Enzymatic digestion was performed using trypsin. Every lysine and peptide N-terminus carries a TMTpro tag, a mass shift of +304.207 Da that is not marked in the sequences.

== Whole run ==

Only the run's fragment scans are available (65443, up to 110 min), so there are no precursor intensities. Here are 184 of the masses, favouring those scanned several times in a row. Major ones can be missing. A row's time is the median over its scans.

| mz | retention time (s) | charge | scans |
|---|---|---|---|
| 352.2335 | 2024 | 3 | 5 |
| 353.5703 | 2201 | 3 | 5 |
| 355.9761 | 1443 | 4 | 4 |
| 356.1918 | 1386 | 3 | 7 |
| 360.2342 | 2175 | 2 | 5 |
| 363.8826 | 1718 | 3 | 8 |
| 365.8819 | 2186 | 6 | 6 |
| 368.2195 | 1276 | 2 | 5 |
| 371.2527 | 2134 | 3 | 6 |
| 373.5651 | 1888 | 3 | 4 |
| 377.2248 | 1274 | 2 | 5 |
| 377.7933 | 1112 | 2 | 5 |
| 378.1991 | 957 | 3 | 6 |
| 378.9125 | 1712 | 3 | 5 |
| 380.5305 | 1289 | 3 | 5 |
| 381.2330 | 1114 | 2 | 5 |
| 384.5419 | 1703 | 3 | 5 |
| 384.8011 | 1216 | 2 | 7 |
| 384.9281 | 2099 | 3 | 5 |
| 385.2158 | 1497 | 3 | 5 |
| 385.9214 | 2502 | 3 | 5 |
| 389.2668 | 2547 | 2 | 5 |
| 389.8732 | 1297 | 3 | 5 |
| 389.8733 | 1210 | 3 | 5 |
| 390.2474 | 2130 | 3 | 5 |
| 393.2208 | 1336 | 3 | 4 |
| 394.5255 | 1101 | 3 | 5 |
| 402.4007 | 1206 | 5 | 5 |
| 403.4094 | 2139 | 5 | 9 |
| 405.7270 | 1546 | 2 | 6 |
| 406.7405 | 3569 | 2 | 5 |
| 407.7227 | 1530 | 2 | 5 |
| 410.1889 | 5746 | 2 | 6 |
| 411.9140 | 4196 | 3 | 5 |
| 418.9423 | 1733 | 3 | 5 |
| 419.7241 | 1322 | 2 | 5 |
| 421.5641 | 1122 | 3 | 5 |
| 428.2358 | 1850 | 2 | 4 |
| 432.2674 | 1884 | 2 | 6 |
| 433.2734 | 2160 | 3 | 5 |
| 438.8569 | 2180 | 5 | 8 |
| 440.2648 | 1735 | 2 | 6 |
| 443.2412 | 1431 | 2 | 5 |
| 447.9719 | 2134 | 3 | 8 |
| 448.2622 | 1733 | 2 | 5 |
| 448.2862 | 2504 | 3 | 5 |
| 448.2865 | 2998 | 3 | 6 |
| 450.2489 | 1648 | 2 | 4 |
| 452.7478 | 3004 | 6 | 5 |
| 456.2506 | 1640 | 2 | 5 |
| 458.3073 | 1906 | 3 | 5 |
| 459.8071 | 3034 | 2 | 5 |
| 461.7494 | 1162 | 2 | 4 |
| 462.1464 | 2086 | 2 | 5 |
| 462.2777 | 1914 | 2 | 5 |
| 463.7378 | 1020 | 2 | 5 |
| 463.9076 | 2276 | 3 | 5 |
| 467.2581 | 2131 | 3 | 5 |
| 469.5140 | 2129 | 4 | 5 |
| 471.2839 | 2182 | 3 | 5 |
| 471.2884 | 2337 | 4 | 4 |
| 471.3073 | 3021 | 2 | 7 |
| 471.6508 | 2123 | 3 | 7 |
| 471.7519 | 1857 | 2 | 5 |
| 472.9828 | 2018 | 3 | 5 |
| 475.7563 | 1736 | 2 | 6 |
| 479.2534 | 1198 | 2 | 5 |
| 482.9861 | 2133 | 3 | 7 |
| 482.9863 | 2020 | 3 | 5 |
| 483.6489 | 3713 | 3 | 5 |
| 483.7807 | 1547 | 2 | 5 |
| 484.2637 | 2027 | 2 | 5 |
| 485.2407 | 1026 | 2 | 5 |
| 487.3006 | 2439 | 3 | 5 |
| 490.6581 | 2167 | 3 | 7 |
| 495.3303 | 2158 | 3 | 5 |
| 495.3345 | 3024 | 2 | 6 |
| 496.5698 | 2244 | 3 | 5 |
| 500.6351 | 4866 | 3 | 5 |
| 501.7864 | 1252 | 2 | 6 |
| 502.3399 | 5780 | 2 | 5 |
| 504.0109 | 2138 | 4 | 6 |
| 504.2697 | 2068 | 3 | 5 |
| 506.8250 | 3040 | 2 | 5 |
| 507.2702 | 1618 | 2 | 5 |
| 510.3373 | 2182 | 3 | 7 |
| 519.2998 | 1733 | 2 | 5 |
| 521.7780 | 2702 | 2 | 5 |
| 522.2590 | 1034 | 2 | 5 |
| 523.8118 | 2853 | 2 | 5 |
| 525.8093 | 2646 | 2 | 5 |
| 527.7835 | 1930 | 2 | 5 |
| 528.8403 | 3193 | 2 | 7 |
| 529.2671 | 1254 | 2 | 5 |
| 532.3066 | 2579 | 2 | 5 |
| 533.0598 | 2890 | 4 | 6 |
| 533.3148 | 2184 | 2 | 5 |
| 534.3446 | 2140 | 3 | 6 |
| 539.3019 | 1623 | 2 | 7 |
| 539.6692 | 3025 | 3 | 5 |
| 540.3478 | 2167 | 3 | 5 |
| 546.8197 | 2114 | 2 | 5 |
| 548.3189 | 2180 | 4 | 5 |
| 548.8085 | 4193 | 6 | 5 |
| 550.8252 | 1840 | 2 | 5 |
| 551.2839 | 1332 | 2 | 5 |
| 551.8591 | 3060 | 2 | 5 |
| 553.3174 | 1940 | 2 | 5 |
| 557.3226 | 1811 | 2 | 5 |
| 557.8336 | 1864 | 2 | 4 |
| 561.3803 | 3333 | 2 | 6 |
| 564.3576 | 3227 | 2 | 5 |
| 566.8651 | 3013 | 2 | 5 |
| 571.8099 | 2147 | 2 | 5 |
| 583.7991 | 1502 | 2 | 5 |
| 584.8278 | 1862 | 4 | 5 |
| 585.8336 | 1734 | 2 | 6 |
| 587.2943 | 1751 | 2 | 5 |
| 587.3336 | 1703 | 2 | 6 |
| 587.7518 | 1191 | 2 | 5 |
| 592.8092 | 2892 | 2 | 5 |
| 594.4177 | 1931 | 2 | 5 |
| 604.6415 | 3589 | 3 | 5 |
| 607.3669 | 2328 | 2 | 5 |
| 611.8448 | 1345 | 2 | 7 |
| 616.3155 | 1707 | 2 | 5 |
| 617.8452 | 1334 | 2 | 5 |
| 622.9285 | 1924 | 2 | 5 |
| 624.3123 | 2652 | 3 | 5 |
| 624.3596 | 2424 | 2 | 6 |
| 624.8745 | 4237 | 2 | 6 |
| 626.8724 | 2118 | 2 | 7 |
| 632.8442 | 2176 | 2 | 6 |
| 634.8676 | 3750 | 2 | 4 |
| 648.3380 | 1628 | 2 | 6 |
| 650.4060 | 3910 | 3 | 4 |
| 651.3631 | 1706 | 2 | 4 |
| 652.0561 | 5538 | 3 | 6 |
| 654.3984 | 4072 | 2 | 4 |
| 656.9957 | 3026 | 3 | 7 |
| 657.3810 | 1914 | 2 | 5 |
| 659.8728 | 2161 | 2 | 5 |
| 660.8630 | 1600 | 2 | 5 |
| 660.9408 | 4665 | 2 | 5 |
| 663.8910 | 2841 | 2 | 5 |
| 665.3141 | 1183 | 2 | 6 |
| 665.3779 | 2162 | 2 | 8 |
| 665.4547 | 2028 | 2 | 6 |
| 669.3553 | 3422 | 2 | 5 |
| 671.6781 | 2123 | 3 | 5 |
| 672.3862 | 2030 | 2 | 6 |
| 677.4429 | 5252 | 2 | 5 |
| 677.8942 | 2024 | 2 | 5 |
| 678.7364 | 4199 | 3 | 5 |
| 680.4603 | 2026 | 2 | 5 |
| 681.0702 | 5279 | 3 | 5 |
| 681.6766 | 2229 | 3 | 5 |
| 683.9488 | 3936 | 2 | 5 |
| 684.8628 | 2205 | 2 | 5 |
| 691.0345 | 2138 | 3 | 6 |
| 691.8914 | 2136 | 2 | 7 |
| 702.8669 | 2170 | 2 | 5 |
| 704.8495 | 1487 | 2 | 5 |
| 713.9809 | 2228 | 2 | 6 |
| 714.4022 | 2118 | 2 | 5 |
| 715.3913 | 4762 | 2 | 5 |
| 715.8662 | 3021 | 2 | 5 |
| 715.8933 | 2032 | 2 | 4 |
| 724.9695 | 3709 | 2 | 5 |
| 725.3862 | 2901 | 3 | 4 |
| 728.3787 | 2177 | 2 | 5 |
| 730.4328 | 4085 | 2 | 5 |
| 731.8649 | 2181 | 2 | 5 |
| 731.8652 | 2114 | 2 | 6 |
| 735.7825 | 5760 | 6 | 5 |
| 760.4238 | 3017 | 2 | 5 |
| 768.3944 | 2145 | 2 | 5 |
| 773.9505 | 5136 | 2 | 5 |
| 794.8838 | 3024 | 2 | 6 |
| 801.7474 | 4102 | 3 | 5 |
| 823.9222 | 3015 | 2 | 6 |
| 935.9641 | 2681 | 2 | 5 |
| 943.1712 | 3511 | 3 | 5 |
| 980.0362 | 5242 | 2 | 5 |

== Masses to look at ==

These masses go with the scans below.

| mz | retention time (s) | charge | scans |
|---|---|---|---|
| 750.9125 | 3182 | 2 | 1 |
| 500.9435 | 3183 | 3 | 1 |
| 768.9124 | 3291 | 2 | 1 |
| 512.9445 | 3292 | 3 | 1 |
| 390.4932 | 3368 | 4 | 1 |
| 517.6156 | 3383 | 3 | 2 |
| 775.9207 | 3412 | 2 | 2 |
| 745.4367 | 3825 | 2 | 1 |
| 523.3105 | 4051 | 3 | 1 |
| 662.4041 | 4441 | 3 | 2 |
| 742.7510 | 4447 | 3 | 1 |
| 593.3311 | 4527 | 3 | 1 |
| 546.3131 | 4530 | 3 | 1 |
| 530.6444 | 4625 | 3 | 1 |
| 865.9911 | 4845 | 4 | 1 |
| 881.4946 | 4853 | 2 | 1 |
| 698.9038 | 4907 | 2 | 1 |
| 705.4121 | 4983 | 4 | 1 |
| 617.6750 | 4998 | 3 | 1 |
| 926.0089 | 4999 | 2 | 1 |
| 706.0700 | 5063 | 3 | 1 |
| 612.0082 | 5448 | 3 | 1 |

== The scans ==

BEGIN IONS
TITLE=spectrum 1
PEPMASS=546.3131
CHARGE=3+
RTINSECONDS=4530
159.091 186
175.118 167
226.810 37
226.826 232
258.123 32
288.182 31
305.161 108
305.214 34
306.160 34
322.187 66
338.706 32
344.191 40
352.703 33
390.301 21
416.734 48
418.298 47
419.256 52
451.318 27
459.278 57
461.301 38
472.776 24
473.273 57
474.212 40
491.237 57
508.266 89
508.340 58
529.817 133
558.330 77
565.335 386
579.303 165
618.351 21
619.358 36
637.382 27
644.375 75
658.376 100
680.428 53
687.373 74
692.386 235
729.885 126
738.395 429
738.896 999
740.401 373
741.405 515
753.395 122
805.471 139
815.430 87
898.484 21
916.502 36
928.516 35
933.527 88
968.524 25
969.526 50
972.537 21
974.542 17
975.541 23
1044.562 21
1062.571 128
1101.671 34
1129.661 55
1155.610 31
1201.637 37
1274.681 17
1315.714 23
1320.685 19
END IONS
Peak annotations:
m/z 175.118: y_1
m/z 322.187: y_2
m/z 508.266: y_3
m/z 579.303: y_4
m/z 692.386: y_5
m/z 805.471: y_6
m/z 933.527: y_7
m/z 1062.571: y_8
m/z 419.256: b_1
m/z 288.182: b_2++
m/z 352.703: b_3++
m/z 416.734: b_4++
m/z 473.273: b_5++
m/z 529.817: b_6++
m/z 1129.661: b_7
m/z 565.335: b_7++
m/z 658.376: b_8++
m/z 305.161: y_2-NH3
m/z 491.237: y_3-NH3
m/z 916.502: y_7-NH3
m/z 1044.562: y_8-H2O
m/z 1201.637: y_9-NH3
m/z 558.330: b_2-NH3
m/z 687.373: b_3-NH3
m/z 344.191: b_3-NH3++
m/z 815.430: b_4-NH3
m/z 928.516: b_5-NH3
m/z 1101.671: a_7
m/z 258.123: int AW
m/z 159.091: immonium W
m/z 305.214: cleaved tag
Peptide candidates:
#1 NREQILAWFR (confident)

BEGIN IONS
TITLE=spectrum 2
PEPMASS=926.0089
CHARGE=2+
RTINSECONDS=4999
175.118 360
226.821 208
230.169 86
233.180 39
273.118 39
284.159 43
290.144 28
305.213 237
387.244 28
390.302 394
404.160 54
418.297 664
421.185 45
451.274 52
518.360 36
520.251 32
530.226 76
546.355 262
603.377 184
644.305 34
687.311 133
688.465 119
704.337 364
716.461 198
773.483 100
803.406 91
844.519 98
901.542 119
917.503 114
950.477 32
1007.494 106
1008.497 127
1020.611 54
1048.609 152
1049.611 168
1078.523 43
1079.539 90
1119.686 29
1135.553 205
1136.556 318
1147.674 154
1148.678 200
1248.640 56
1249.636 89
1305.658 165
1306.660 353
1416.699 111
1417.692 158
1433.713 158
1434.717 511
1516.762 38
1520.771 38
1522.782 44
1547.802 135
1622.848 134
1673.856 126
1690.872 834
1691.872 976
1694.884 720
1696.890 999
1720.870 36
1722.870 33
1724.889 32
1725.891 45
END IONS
Peak annotations:
m/z 175.118: y_1
m/z 290.144: y_2
m/z 421.185: y_3
m/z 520.251: y_4
m/z 704.337: y_6
m/z 803.406: y_7
m/z 950.477: y_8
m/z 1007.494: y_9
m/z 1078.523: y_10
m/z 1135.553: y_11
m/z 1248.640: y_12
m/z 1305.658: y_13
m/z 1433.713: y_14
m/z 418.297: b_1
m/z 546.355: b_2
m/z 603.377: b_3
m/z 716.461: b_4
m/z 773.483: b_5
m/z 844.519: b_6
m/z 901.542: b_7
m/z 1048.609: b_8
m/z 1147.674: b_9
m/z 273.118: y_2-NH3
m/z 404.160: y_3-NH3
m/z 687.311: y_6-NH3
m/z 1416.699: y_14-NH3
m/z 390.302: a_1
m/z 518.360: a_2
m/z 688.465: a_4
m/z 1020.611: a_8
m/z 1119.686: a_9
m/z 284.159: int VPS
m/z 530.226: int PSVMD
m/z 305.213: cleaved tag
m/z 1008.497: y_9 13C
m/z 1049.611: b_8 13C
m/z 1148.678: b_9 13C
m/z 1417.692: y_14-NH3 13C
Peptide candidates:
#1 IQGLGAGFVPSVMDR (confident)

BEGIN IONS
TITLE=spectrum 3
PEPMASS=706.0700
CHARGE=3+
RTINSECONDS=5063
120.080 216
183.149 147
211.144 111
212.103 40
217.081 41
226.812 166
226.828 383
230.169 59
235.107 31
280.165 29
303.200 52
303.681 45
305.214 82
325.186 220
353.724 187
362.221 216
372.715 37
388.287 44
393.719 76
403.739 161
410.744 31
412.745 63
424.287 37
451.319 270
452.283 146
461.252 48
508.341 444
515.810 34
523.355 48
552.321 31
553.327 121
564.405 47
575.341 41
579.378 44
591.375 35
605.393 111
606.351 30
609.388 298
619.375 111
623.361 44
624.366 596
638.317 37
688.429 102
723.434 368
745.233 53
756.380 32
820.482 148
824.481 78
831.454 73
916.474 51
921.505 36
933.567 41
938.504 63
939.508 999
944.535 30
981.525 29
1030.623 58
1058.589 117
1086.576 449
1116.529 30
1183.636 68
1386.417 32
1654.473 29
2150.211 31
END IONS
Peak annotations: -
Peptide candidates: unidentified

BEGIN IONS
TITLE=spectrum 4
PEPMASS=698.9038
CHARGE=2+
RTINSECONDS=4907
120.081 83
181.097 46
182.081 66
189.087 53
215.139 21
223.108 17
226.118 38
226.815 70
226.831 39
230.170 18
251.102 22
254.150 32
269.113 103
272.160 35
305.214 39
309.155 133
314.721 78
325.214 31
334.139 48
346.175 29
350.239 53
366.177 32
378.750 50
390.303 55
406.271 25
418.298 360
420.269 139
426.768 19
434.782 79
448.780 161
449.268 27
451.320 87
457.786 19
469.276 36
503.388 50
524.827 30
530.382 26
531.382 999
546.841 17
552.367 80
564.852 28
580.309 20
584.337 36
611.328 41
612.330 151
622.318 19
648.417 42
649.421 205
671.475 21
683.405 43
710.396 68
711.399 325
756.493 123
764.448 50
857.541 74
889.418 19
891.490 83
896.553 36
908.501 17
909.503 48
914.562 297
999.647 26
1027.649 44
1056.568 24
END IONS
Peak annotations:
m/z 182.081: y_1
m/z 269.113: y_2
m/z 418.298: b_1
m/z 531.382: b_2
m/z 756.493: b_5
m/z 857.541: b_6
m/z 914.562: b_7
m/z 1027.649: b_8
m/z 251.102: y_2-H2O
m/z 896.553: b_7-H2O
m/z 390.303: a_1
m/z 503.388: a_2
m/z 999.647: a_8
m/z 189.087: int TS
m/z 215.139: int LT
m/z 226.118: int PAG
m/z 254.150: int TGL-H2O
m/z 272.160: int TGL
m/z 305.214: cleaved tag
Peptide candidates:
#1 LIPAGTGLTSY (confident)

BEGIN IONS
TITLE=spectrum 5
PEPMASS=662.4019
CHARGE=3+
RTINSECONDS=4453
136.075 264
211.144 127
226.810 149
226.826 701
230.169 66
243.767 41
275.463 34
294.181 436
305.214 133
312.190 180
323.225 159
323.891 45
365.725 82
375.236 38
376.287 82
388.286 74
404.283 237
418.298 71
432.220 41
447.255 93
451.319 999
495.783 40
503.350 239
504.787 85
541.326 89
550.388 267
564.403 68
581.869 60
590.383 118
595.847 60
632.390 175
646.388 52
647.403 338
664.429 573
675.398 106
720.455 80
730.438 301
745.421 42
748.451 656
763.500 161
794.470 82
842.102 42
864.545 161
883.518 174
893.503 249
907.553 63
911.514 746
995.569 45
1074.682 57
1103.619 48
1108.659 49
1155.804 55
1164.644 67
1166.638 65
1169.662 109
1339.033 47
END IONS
Peak annotations:
m/z 451.319: y_1
m/z 550.388: y_2
m/z 664.429: y_3
m/z 763.500: y_4
m/z 864.545: y_5
m/z 1074.682: y_7
m/z 404.283: b_1
m/z 503.350: b_2
m/z 590.383: b_3
m/z 647.403: b_4
m/z 748.451: b_5
m/z 911.514: b_6
m/z 730.438: b_5-H2O
m/z 893.503: b_6-H2O
m/z 376.287: a_1
m/z 720.455: a_5
m/z 883.518: a_6
m/z 211.144: int PL
m/z 294.181: int PLT-H2O
m/z 312.190: int PLT
m/z 136.075: immonium Y
m/z 305.214: cleaved tag
Peptide candidates:
#1 VVSGTYPLTVNVK (confident)

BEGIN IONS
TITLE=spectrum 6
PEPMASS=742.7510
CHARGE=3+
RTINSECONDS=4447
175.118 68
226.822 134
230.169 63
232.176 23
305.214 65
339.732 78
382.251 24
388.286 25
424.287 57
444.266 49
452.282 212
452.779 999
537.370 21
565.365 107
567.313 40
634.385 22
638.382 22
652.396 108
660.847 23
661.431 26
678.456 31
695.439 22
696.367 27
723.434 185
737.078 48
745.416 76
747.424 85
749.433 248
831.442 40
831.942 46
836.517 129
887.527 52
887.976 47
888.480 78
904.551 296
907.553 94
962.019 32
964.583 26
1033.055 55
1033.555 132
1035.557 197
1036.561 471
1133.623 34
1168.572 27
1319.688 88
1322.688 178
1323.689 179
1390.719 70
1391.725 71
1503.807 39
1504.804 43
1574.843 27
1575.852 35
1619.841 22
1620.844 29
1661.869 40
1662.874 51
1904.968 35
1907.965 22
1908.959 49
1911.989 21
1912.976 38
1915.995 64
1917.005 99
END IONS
Peak annotations:
m/z 175.118: y_1
m/z 678.456: y_3
m/z 339.732: y_3++
m/z 904.551: y_5
m/z 452.779: y_5++
m/z 1133.623: y_7
m/z 567.313: y_7++
m/z 1319.688: y_9
m/z 1390.719: y_10
m/z 1503.807: y_11
m/z 1574.843: y_12
m/z 1661.869: y_13
m/z 831.442: y_13++
m/z 887.976: y_14++
m/z 452.282: b_1
m/z 565.365: b_2
m/z 652.396: b_3
m/z 723.434: b_4
m/z 836.517: b_5
m/z 907.553: b_6
m/z 964.583: b_7
m/z 1322.688: b_10
m/z 661.431: y_3-NH3
m/z 887.527: y_5-NH3
m/z 444.266: y_5-NH3++
m/z 634.385: b_3-H2O
m/z 424.287: a_1
m/z 537.370: a_2
m/z 695.439: a_4
m/z 737.078: p-NH3+++
m/z 305.214: cleaved tag
m/z 831.942: y_13++ 13C
m/z 888.480: y_14++ 13C
m/z 1323.689: b_10 13C
m/z 1391.725: y_10 13C
m/z 1504.804: y_11 13C
m/z 1575.852: y_12 13C
m/z 1662.874: y_13 13C
Peptide candidates:
#1 FLSALAGENDPEAKR (confident)

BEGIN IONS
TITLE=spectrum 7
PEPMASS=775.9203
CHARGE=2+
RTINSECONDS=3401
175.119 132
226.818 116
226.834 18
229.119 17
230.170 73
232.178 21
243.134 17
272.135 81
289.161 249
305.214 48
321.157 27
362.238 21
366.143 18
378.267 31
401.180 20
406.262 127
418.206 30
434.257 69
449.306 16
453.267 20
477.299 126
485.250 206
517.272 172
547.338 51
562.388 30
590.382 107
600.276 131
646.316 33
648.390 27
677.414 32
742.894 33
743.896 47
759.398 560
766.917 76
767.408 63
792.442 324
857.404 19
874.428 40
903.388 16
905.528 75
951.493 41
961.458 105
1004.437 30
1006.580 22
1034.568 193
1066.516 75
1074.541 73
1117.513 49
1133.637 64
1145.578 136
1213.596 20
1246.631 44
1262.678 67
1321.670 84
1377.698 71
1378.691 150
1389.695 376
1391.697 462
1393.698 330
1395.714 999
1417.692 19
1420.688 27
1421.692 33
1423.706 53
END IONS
Peak annotations:
m/z 175.119: y_1
m/z 289.161: y_2
m/z 418.206: y_3
m/z 517.272: y_4
m/z 646.316: y_5
m/z 759.398: y_6
m/z 874.428: y_7
m/z 961.458: y_8
m/z 1074.541: y_9
m/z 1145.578: y_10
m/z 406.262: b_1
m/z 477.299: b_2
m/z 590.382: b_3
m/z 677.414: b_4
m/z 792.442: b_5
m/z 905.528: b_6
m/z 1034.568: b_7
m/z 1133.637: b_8
m/z 1262.678: b_9
m/z 272.135: y_2-NH3
m/z 401.180: y_3-NH3
m/z 857.404: y_7-NH3
m/z 378.267: a_1
m/z 449.306: a_2
m/z 562.388: a_3
m/z 766.917: p-H2O++
m/z 767.408: p-NH3++
m/z 229.119: int DL
m/z 243.134: int LE
m/z 305.214: cleaved tag
Peptide candidates:
#1 TAISDLEVENR (confident)
Probably co-isolated: EITSTDDFYR [z=2] - y_3 485.250, b_2 547.338, y_4 600.276, b_3 648.390, y_7 903.388, b_6 951.493, y_8 1004.437, b_7 1066.516, y_9 1117.513, b_8 1213.596

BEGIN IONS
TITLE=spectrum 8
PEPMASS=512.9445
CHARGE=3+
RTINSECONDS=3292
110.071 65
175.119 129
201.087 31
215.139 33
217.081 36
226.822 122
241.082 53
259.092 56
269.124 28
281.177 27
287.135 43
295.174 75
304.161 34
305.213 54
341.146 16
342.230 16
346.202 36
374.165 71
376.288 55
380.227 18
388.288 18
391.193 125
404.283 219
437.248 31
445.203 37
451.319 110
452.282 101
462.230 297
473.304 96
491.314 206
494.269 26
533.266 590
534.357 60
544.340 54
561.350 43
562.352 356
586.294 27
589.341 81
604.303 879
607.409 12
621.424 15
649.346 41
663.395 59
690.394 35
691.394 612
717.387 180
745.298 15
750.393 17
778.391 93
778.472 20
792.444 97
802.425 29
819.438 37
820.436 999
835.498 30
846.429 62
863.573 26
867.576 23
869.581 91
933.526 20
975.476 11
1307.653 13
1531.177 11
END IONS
Peak annotations:
m/z 175.119: y_1
m/z 304.161: y_2
m/z 391.193: y_3
m/z 462.230: y_4
m/z 533.266: y_5
m/z 604.303: y_6
m/z 717.387: y_7
m/z 846.429: y_8
m/z 975.476: y_9
m/z 404.283: b_1
m/z 491.314: b_2
m/z 562.352: b_3
m/z 691.394: b_4
m/z 820.436: b_5
m/z 933.526: b_6
m/z 287.135: y_2-NH3
m/z 374.165: y_3-NH3
m/z 445.203: y_4-NH3
m/z 586.294: y_6-H2O
m/z 473.304: b_2-H2O
m/z 544.340: b_3-H2O
m/z 802.425: b_5-H2O
m/z 376.288: a_1
m/z 534.357: a_3
m/z 663.395: a_4
m/z 792.444: a_5
m/z 201.087: int AE
m/z 217.081: int SE
m/z 241.082: int EE-H2O
m/z 259.092: int EE
m/z 305.213: cleaved tag
Peptide candidates:
#1 VSAEEIAAASER (confident)

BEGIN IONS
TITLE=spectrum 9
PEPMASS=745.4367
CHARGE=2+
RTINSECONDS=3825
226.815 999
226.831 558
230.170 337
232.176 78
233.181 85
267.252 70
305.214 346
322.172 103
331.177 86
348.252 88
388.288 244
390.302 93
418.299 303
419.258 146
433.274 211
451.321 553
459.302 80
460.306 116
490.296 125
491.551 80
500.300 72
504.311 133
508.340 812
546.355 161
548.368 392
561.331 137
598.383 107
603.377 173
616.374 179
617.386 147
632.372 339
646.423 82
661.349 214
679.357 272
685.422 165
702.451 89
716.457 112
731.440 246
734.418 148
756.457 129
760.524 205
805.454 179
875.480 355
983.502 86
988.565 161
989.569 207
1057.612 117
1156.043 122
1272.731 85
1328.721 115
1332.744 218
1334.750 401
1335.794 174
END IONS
Peak annotations:
m/z 451.321: y_1
m/z 598.383: y_2
m/z 685.422: y_3
m/z 756.457: y_4
m/z 1057.612: y_7
m/z 433.274: b_1
m/z 504.311: b_2
m/z 603.377: b_3
m/z 734.418: b_4
m/z 805.454: b_5
m/z 305.214: cleaved tag
Peptide candidates:
#1 QAVMASFK (fairly confident)

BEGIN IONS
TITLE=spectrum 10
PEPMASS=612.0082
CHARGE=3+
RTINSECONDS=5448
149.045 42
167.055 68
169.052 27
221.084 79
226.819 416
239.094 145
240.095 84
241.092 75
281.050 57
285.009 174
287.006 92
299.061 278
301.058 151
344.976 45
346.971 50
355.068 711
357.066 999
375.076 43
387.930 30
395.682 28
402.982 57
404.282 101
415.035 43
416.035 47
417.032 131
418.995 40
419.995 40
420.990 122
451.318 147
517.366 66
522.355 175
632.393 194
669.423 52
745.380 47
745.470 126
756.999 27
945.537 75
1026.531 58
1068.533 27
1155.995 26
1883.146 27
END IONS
Peak annotations: -
Peptide candidates: not identified

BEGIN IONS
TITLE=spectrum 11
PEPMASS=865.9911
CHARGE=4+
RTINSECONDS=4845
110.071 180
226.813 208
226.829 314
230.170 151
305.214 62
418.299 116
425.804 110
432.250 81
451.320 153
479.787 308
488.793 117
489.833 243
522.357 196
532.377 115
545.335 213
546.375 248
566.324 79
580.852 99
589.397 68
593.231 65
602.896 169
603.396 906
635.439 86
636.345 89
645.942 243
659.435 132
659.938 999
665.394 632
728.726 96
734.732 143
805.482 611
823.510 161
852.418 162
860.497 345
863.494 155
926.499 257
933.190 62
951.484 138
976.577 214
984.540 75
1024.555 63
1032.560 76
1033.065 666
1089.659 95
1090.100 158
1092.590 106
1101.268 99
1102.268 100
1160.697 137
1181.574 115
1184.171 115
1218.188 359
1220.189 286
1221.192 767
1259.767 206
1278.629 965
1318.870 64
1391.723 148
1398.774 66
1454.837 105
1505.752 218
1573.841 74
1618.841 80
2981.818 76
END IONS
Peak annotations:
m/z 451.320: y_1
m/z 522.357: y_2
m/z 635.439: y_3
m/z 805.482: y_10++
m/z 984.540: y_13++
m/z 1033.065: y_14++
m/z 734.732: y_15+++
m/z 1398.774: y_21++
m/z 566.324: b_3
m/z 665.394: b_4
m/z 863.494: b_6
m/z 976.577: b_7
m/z 1089.659: b_8
m/z 1160.697: b_9
m/z 1259.767: b_10
m/z 926.499: b_15++
m/z 1024.555: y_14-NH3++
m/z 1092.590: y_15-H2O++
m/z 110.071: immonium H
m/z 305.214: cleaved tag
Peptide candidates:
#1 GFGVPTLIAVHPENDPKGEGMAIAK (confident)
Probably co-isolated: IKQINLPTEVSEAIYNR [z=3] - y_5 636.345, y_7 852.418, y_8 951.484, y_10 1181.574, y_11 1278.629, b_6 1318.870, y_12 1391.723, y_13 1505.752, y_14 1618.841

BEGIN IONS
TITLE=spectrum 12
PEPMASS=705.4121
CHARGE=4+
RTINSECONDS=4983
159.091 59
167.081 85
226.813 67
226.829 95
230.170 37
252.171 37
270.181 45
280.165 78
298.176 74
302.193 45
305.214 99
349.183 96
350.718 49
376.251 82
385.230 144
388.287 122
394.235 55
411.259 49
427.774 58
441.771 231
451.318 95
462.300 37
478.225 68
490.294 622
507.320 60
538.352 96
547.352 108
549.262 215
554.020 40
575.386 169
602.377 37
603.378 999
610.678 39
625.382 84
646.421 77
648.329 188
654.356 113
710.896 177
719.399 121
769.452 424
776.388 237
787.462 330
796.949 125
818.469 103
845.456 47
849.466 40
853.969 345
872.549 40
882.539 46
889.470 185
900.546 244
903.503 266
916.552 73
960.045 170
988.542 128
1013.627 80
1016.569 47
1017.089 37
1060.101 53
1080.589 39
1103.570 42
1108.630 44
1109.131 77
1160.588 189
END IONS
Peak annotations:
m/z 349.183: y_3
m/z 478.225: y_4
m/z 549.262: y_5
m/z 648.329: y_6
m/z 776.388: y_7
m/z 889.470: y_8
m/z 988.542: y_9
m/z 1103.570: y_10
m/z 1160.588: y_11
m/z 796.949: y_12++
m/z 853.969: y_13++
m/z 903.503: y_14++
m/z 960.045: y_15++
m/z 1060.101: y_17++
m/z 1108.630: y_18++
m/z 376.251: b_1
m/z 490.294: b_2
m/z 603.378: b_3
m/z 787.462: b_5
m/z 900.546: b_6
m/z 1013.627: b_7
m/z 845.456: y_13-NH3++
m/z 769.452: b_5-H2O
m/z 882.539: b_6-H2O
m/z 462.300: a_2
m/z 575.386: a_3
m/z 872.549: a_6
m/z 280.165: int IPS-H2O
m/z 298.176: int IPS
m/z 411.259: int IPSI
m/z 547.352: int NK
m/z 646.421: int VNK
m/z 719.399: int NKGD
m/z 305.214: cleaved tag
m/z 1109.131: y_18++ 13C
Peptide candidates:
#1 ANIPSILVNKGDVIQVAESSR (confident)

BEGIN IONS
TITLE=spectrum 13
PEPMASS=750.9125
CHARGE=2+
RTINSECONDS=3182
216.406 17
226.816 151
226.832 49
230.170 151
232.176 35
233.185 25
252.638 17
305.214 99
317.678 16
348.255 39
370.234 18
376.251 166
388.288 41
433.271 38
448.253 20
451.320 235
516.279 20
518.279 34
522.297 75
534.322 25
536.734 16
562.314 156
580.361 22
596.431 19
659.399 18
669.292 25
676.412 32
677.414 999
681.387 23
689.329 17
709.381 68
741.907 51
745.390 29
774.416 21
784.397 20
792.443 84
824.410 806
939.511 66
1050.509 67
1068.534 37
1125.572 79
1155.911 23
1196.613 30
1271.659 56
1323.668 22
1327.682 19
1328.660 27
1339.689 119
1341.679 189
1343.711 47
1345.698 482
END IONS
Peak annotations:
m/z 451.320: y_1
m/z 580.361: y_2
m/z 677.414: y_3
m/z 792.443: y_4
m/z 939.511: y_5
m/z 1125.572: y_7
m/z 376.251: b_1
m/z 433.271: b_2
m/z 562.314: b_3
m/z 709.381: b_4
m/z 824.410: b_5
m/z 1050.509: b_7
m/z 659.399: y_3-H2O
m/z 348.255: a_1
m/z 534.322: a_3
m/z 681.387: a_4
m/z 741.907: p-H2O++
m/z 305.214: cleaved tag
Peptide candidates:
#1 AGEFDPEK (confident)

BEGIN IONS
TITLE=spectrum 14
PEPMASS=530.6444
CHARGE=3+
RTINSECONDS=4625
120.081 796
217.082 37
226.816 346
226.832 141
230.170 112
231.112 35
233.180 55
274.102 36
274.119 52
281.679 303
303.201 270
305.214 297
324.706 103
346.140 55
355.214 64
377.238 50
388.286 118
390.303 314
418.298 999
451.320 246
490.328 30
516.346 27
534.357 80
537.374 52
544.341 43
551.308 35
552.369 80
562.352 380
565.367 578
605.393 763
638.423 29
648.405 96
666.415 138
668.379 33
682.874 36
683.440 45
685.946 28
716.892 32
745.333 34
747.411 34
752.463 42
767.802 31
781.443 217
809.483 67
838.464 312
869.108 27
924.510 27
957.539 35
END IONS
Peak annotations:
m/z 451.320: y_1
m/z 534.357: y_2
m/z 605.393: y_3
m/z 303.201: y_3++
m/z 752.463: y_4
m/z 809.483: y_5
m/z 924.510: y_6
m/z 418.298: b_1
m/z 565.367: b_2
m/z 666.415: b_3
m/z 781.443: b_4
m/z 838.464: b_5
m/z 516.346: y_2-H2O
m/z 648.405: b_3-H2O
m/z 390.303: a_1
m/z 537.374: a_2
m/z 638.423: a_3
m/z 217.082: int TD
m/z 274.102: int TDG
m/z 120.081: immonium F
m/z 305.214: cleaved tag
Peptide candidates:
#1 IFTDGFAT(-18.01)K (fairly confident)

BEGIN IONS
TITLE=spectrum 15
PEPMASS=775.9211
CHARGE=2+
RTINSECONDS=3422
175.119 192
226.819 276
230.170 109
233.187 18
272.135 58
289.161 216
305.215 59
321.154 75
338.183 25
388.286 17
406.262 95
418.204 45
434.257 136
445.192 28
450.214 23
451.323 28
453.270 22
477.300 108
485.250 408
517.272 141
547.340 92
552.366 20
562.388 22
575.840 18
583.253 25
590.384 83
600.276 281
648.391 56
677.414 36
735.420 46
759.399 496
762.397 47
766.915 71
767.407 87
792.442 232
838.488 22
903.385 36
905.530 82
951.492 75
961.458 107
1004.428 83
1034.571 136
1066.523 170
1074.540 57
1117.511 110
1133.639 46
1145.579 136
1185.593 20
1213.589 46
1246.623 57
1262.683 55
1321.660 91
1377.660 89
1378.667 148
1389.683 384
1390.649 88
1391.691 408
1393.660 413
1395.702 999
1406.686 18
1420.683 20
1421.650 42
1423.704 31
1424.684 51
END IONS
Same precursor as scan 7 and at about the same time. Recurring here: scan 7's y_1, y_2, y_3, y_4, y_6, y_8, y_9 and y_10.
Peak annotations:
m/z 175.119: y_1
m/z 289.161: y_2
m/z 418.204: y_3
m/z 517.272: y_4
m/z 759.399: y_6
m/z 961.458: y_8
m/z 1074.540: y_9
m/z 1145.579: y_10
m/z 406.262: b_1
m/z 477.300: b_2
m/z 590.384: b_3
m/z 677.414: b_4
m/z 792.442: b_5
m/z 905.530: b_6
m/z 1034.571: b_7
m/z 1133.639: b_8
m/z 1262.683: b_9
m/z 272.135: y_2-NH3
m/z 562.388: a_3
m/z 766.915: p-H2O++
m/z 767.407: p-NH3++
m/z 445.192: int SDLE
m/z 305.215: cleaved tag
Peptide candidates:
#1 TAISDLEVENR (confident)
Probably co-isolated: EITSTDDFYR [z=2] - y_2 338.183, y_3 485.250, b_2 547.340, y_4 600.276, b_3 648.391, b_4 735.420, y_7 903.385, b_6 951.492, y_8 1004.428, b_7 1066.523, y_9 1117.511, b_8 1213.589

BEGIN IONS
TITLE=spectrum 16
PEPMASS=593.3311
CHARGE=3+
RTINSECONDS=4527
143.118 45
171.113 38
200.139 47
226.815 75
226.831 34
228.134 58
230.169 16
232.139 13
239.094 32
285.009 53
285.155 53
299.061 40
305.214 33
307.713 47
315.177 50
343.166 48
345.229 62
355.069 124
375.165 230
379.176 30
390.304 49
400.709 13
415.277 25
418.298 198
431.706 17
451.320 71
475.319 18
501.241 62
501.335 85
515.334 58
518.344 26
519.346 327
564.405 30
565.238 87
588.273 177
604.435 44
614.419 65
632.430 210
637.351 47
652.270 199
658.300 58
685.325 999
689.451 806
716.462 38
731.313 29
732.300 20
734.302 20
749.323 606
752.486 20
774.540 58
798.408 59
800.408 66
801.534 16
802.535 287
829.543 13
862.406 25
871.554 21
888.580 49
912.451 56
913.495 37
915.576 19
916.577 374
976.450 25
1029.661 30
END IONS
Peak annotations:
m/z 232.139: y_2
m/z 379.176: y_3
m/z 565.238: y_5
m/z 652.270: y_6
m/z 749.323: y_7
m/z 375.165: y_7++
m/z 862.406: y_8
m/z 431.706: y_8++
m/z 976.450: y_9
m/z 418.298: b_1
m/z 519.346: b_2
m/z 632.430: b_3
m/z 689.451: b_4
m/z 802.535: b_5
m/z 916.577: b_6
m/z 1029.661: b_7
m/z 315.177: y_3-CH4SO
m/z 501.241: y_5-CH4SO
m/z 588.273: y_6-CH4SO
m/z 685.325: y_7-CH4SO
m/z 731.313: y_7-H2O
m/z 732.300: y_7-NH3
m/z 343.166: y_7-CH4SO++
m/z 798.408: y_8-CH4SO
m/z 912.451: y_9-CH4SO
m/z 501.335: b_2-H2O
m/z 614.419: b_3-H2O
m/z 390.304: a_1
m/z 604.435: a_3
m/z 774.540: a_5
m/z 888.580: a_6
m/z 143.118: int IG-CO
m/z 171.113: int IG
m/z 200.139: int LN-CO
m/z 228.134: int LN
m/z 285.155: int GLN
m/z 305.214: cleaved tag
Peptide candidates:
#1 ITIGLNLPSGEM(+15.99)GR (confident)

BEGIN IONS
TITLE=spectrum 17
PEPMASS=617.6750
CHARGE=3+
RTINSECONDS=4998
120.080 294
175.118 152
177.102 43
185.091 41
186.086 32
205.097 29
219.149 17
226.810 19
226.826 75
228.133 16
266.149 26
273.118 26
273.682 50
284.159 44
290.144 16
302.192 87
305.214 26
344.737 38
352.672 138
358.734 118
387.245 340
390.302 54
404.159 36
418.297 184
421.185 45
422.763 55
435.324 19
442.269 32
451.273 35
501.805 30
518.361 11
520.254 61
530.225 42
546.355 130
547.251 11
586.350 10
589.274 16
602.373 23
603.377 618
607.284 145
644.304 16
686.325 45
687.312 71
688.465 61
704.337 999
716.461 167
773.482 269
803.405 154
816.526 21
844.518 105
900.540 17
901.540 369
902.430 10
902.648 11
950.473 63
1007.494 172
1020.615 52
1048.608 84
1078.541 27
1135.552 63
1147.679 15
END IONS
The same neutral mass as scan 2, at another charge and at about the same time. Recurring here: that scan's y_3, y_4, y_6, y_7, y_8, y_9, y_10 and y_11.
Peak annotations:
m/z 175.118: y_1
m/z 290.144: y_2
m/z 421.185: y_3
m/z 520.254: y_4
m/z 607.284: y_5
m/z 704.337: y_6
m/z 352.672: y_6++
m/z 803.405: y_7
m/z 950.473: y_8
m/z 1007.494: y_9
m/z 1078.541: y_10
m/z 1135.552: y_11
m/z 418.297: b_1
m/z 546.355: b_2
m/z 603.377: b_3
m/z 716.461: b_4
m/z 773.482: b_5
m/z 844.518: b_6
m/z 901.540: b_7
m/z 1048.608: b_8
m/z 1147.679: b_9
m/z 273.118: y_2-NH3
m/z 404.159: y_3-NH3
m/z 589.274: y_5-H2O
m/z 686.325: y_6-H2O
m/z 687.312: y_6-NH3
m/z 586.350: b_3-NH3
m/z 390.302: a_1
m/z 518.361: a_2
m/z 688.465: a_4
m/z 816.526: a_6
m/z 1020.615: a_8
m/z 177.102: int GF-CO
m/z 185.091: int PS
m/z 186.086: int QG
m/z 205.097: int GF
m/z 228.133: int GLG
m/z 266.149: int VPS-H2O
m/z 284.159: int VPS
m/z 530.225: int PSVMD
m/z 120.080: immonium F
m/z 305.214: cleaved tag
Peptide candidates:
#1 IQGLGAGFVPSVMDR (confident)

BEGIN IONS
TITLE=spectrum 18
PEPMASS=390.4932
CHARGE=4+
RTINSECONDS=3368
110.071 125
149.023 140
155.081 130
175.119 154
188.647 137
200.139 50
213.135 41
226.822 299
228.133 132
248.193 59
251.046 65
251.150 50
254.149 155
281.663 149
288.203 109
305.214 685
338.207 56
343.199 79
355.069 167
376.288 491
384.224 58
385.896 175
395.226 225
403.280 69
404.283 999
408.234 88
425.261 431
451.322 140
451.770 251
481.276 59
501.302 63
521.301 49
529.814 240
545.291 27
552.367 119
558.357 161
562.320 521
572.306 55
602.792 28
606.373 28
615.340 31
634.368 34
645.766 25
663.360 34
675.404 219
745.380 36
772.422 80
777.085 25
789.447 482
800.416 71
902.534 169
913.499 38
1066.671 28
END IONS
Peak annotations:
m/z 175.119: y_1
m/z 288.203: y_2
m/z 425.261: y_3
m/z 213.135: y_3++
m/z 562.320: y_4
m/z 281.663: y_4++
m/z 675.404: y_5
m/z 338.207: y_5++
m/z 789.447: y_6
m/z 395.226: y_6++
m/z 902.534: y_7
m/z 451.770: y_7++
m/z 501.302: y_8++
m/z 529.814: y_9++
m/z 385.896: y_10+++
m/z 404.283: b_1
m/z 558.357: b_3
m/z 408.234: y_3-NH3
m/z 545.291: y_4-NH3
m/z 772.422: y_6-NH3
m/z 521.301: y_9-NH3++
m/z 376.288: a_1
m/z 155.081: int PG
m/z 200.139: int IN-CO
m/z 228.133: int IN
m/z 251.150: int IH
m/z 254.149: int PGV
m/z 384.224: int GVIN
m/z 481.276: int PGVIN
m/z 110.071: immonium H
m/z 305.214: cleaved tag
Peptide candidates:
#1 VPGVINIHHLR (confident)

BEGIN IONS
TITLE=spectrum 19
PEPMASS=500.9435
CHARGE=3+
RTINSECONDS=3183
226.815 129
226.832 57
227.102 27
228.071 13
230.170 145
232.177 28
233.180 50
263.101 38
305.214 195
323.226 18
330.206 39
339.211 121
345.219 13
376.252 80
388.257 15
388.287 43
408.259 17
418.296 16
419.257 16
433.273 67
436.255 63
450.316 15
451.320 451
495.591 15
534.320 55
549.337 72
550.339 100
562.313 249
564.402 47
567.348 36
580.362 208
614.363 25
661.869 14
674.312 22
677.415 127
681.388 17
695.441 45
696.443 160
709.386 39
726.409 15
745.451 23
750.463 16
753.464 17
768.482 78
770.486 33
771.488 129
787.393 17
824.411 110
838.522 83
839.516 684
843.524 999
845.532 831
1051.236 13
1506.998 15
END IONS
The same neutral mass as scan 13, at another charge and at about the same time. Recurring here: that scan's b_1, b_2, b_3, b_4, b_5, y_1, y_2 and y_3.
Peak annotations:
m/z 451.320: y_1
m/z 580.362: y_2
m/z 677.415: y_3
m/z 339.211: y_3++
m/z 376.252: b_1
m/z 433.273: b_2
m/z 562.313: b_3
m/z 709.386: b_4
m/z 824.411: b_5
m/z 330.206: y_3-H2O++
m/z 534.320: a_3
m/z 681.388: a_4
m/z 305.214: cleaved tag
Peptide candidates:
#1 AGEFDPEK (confident)

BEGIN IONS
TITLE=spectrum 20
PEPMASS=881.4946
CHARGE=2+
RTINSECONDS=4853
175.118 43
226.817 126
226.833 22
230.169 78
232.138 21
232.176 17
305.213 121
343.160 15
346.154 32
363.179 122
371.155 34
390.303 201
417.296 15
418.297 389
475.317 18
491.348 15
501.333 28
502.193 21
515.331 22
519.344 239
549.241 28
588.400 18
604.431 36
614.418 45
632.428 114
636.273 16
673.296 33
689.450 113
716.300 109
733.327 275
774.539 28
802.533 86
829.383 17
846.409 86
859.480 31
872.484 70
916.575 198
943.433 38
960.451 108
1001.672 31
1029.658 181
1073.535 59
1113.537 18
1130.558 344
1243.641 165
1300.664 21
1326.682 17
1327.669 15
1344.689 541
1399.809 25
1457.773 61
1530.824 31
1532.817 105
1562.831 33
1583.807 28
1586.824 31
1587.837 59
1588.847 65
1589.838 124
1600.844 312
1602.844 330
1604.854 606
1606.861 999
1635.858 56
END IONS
Against scan 16, this peptide measures about 16.00 Da lighter. Recurring here: scan 16's b_1, b_2, b_3, b_4, b_5, b_6, b_7 and y_2. Shifted by that mass: scan 16's y_3 to 363.179, y_5 to 549.241, y_6 to 636.273, y_7 to 733.327, y_8 to 846.409.
Peak annotations:
m/z 175.118: y_1
m/z 232.138: y_2
m/z 363.179: y_3
m/z 549.241: y_5
m/z 636.273: y_6
m/z 733.327: y_7
m/z 846.409: y_8
m/z 960.451: y_9
m/z 1073.535: y_10
m/z 1130.558: y_11
m/z 1243.641: y_12
m/z 1344.689: y_13
m/z 418.297: b_1
m/z 519.344: b_2
m/z 632.428: b_3
m/z 689.450: b_4
m/z 802.533: b_5
m/z 916.575: b_6
m/z 1029.658: b_7
m/z 1399.809: b_11
m/z 346.154: y_3-NH3
m/z 716.300: y_7-NH3
m/z 829.383: y_8-NH3
m/z 943.433: y_9-NH3
m/z 1113.537: y_11-NH3
m/z 1326.682: y_13-H2O
m/z 1327.669: y_13-NH3
m/z 501.333: b_2-H2O
m/z 614.418: b_3-H2O
m/z 390.303: a_1
m/z 491.348: a_2
m/z 604.431: a_3
m/z 774.539: a_5
m/z 872.484: p-H2O++
m/z 371.155: int PSGE
m/z 502.193: int PSGEM
m/z 305.213: cleaved tag
Peptide candidates:
#1 ITIGLNLPSGEMGR (confident)

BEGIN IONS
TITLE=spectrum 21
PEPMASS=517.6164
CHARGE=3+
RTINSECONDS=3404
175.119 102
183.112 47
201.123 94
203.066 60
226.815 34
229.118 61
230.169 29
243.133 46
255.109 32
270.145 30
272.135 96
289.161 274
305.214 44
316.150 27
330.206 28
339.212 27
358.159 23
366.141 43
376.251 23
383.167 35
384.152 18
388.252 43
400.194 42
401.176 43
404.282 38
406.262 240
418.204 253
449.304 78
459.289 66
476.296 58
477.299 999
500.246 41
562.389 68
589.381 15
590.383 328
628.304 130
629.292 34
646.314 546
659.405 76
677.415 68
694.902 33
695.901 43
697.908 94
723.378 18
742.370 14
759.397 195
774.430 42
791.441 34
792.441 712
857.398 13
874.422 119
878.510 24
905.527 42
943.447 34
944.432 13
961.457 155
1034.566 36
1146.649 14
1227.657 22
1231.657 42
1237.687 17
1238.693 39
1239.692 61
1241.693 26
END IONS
The same neutral mass as scan 15, in a different charge state and at about the same time. Shared peaks include scan 15's b_5, b_6, b_7, y_1, y_2, y_3, y_6 and y_8.
Peak annotations:
m/z 175.119: y_1
m/z 289.161: y_2
m/z 418.204: y_3
m/z 646.314: y_5
m/z 759.397: y_6
m/z 874.422: y_7
m/z 961.457: y_8
m/z 406.262: b_1
m/z 477.299: b_2
m/z 590.383: b_3
m/z 677.415: b_4
m/z 792.441: b_5
m/z 905.527: b_6
m/z 1034.566: b_7
m/z 272.135: y_2-NH3
m/z 400.194: y_3-H2O
m/z 401.176: y_3-NH3
m/z 500.246: y_4-NH3
m/z 628.304: y_5-H2O
m/z 629.292: y_5-NH3
m/z 742.370: y_6-NH3
m/z 857.398: y_7-NH3
m/z 943.447: y_8-H2O
m/z 944.432: y_8-NH3
m/z 459.289: b_2-H2O
m/z 659.405: b_4-H2O
m/z 774.430: b_5-H2O
m/z 449.304: a_2
m/z 562.389: a_3
m/z 183.112: int IS-H2O
m/z 201.123: int IS
m/z 203.066: int SD
m/z 229.118: int DL
m/z 243.133: int LE
m/z 316.150: int ISD
m/z 358.159: int DLE
m/z 305.214: cleaved tag
Peptide candidates:
#1 TAISDLEVENR (confident)

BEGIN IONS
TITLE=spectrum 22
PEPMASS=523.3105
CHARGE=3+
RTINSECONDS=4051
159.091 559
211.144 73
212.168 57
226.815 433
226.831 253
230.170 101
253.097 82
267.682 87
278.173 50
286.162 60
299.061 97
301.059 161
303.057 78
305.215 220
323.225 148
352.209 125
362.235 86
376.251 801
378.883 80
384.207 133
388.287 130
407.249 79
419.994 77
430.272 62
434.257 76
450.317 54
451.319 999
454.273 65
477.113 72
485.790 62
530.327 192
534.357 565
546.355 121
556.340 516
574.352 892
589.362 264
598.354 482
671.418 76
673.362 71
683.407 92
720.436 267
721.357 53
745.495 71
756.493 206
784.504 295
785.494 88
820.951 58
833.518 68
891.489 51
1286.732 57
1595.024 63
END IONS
Peak annotations:
m/z 451.319: y_1
m/z 598.354: y_2
m/z 376.251: b_1
m/z 574.352: b_3
m/z 534.357: y_2-CH4SO
m/z 720.436: y_3-CH4SO
m/z 384.207: y_3-NH3++
m/z 833.518: y_4-CH4SO
m/z 556.340: b_3-H2O
m/z 546.355: a_3
m/z 211.144: int PL
m/z 159.091: immonium W
m/z 305.215: cleaved tag
Peptide candidates:
#1 APTPLWM(+15.99)K (confident)

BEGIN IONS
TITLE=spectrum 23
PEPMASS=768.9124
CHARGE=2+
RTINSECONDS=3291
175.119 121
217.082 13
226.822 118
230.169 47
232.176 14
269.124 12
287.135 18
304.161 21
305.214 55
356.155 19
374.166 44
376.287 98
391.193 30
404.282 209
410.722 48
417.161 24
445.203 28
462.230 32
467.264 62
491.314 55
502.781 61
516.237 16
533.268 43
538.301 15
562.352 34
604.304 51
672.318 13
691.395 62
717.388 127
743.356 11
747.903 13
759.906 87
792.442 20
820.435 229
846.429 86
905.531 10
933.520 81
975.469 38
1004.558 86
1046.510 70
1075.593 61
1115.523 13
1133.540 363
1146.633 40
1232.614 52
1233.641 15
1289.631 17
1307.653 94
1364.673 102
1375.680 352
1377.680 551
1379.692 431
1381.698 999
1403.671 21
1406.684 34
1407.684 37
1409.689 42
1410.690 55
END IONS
The same neutral mass as scan 8, at another charge and at about the same time. The peaks in common include scan 8's y_2, y_3, y_4, y_5, y_6, y_7, y_8 and y_9.
Peak annotations:
m/z 175.119: y_1
m/z 304.161: y_2
m/z 391.193: y_3
m/z 462.230: y_4
m/z 533.268: y_5
m/z 604.304: y_6
m/z 717.388: y_7
m/z 846.429: y_8
m/z 975.469: y_9
m/z 1046.510: y_10
m/z 1133.540: y_11
m/z 404.282: b_1
m/z 491.314: b_2
m/z 562.352: b_3
m/z 691.395: b_4
m/z 820.435: b_5
m/z 933.520: b_6
m/z 1004.558: b_7
m/z 1075.593: b_8
m/z 1146.633: b_9
m/z 287.135: y_2-NH3
m/z 374.166: y_3-NH3
m/z 445.203: y_4-NH3
m/z 516.237: y_5-NH3
m/z 1115.523: y_11-H2O
m/z 376.287: a_1
m/z 792.442: a_5
m/z 905.531: a_6
m/z 759.906: p-H2O++
m/z 417.161: int SAEE
m/z 305.214: cleaved tag
Peptide candidates:
#1 VSAEEIAAASER (confident)

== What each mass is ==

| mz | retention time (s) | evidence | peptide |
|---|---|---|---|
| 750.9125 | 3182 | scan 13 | AGEFDPEK |
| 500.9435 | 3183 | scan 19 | AGEFDPEK |
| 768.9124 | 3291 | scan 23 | VSAEEIAAASER |
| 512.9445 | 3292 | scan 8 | VSAEEIAAASER |
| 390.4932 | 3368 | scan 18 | VPGVINIHHLR |
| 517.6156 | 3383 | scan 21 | TAISDLEVENR |
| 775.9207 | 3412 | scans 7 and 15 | TAISDLEVENR |
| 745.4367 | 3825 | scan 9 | QAVMASFK |
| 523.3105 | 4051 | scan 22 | APTPLWM(+15.99)K |
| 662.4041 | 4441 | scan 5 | VVSGTYPLTVNVK |
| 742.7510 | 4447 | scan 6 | FLSALAGENDPEAKR |
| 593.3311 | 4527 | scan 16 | ITIGLNLPSGEM(+15.99)GR |
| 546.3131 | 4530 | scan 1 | NREQILAWFR |
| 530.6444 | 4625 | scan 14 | IFTDGFAT(-18.01)K |
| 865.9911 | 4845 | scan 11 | GFGVPTLIAVHPENDPKGEGMAIAK |
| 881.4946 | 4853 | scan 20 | ITIGLNLPSGEMGR |
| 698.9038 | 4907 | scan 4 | LIPAGTGLTSY |
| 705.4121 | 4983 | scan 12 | ANIPSILVNKGDVIQVAESSR |
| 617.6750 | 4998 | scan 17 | IQGLGAGFVPSVMDR |
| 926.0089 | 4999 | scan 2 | IQGLGAGFVPSVMDR |
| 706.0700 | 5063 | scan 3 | not assigned |
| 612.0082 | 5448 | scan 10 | not assigned |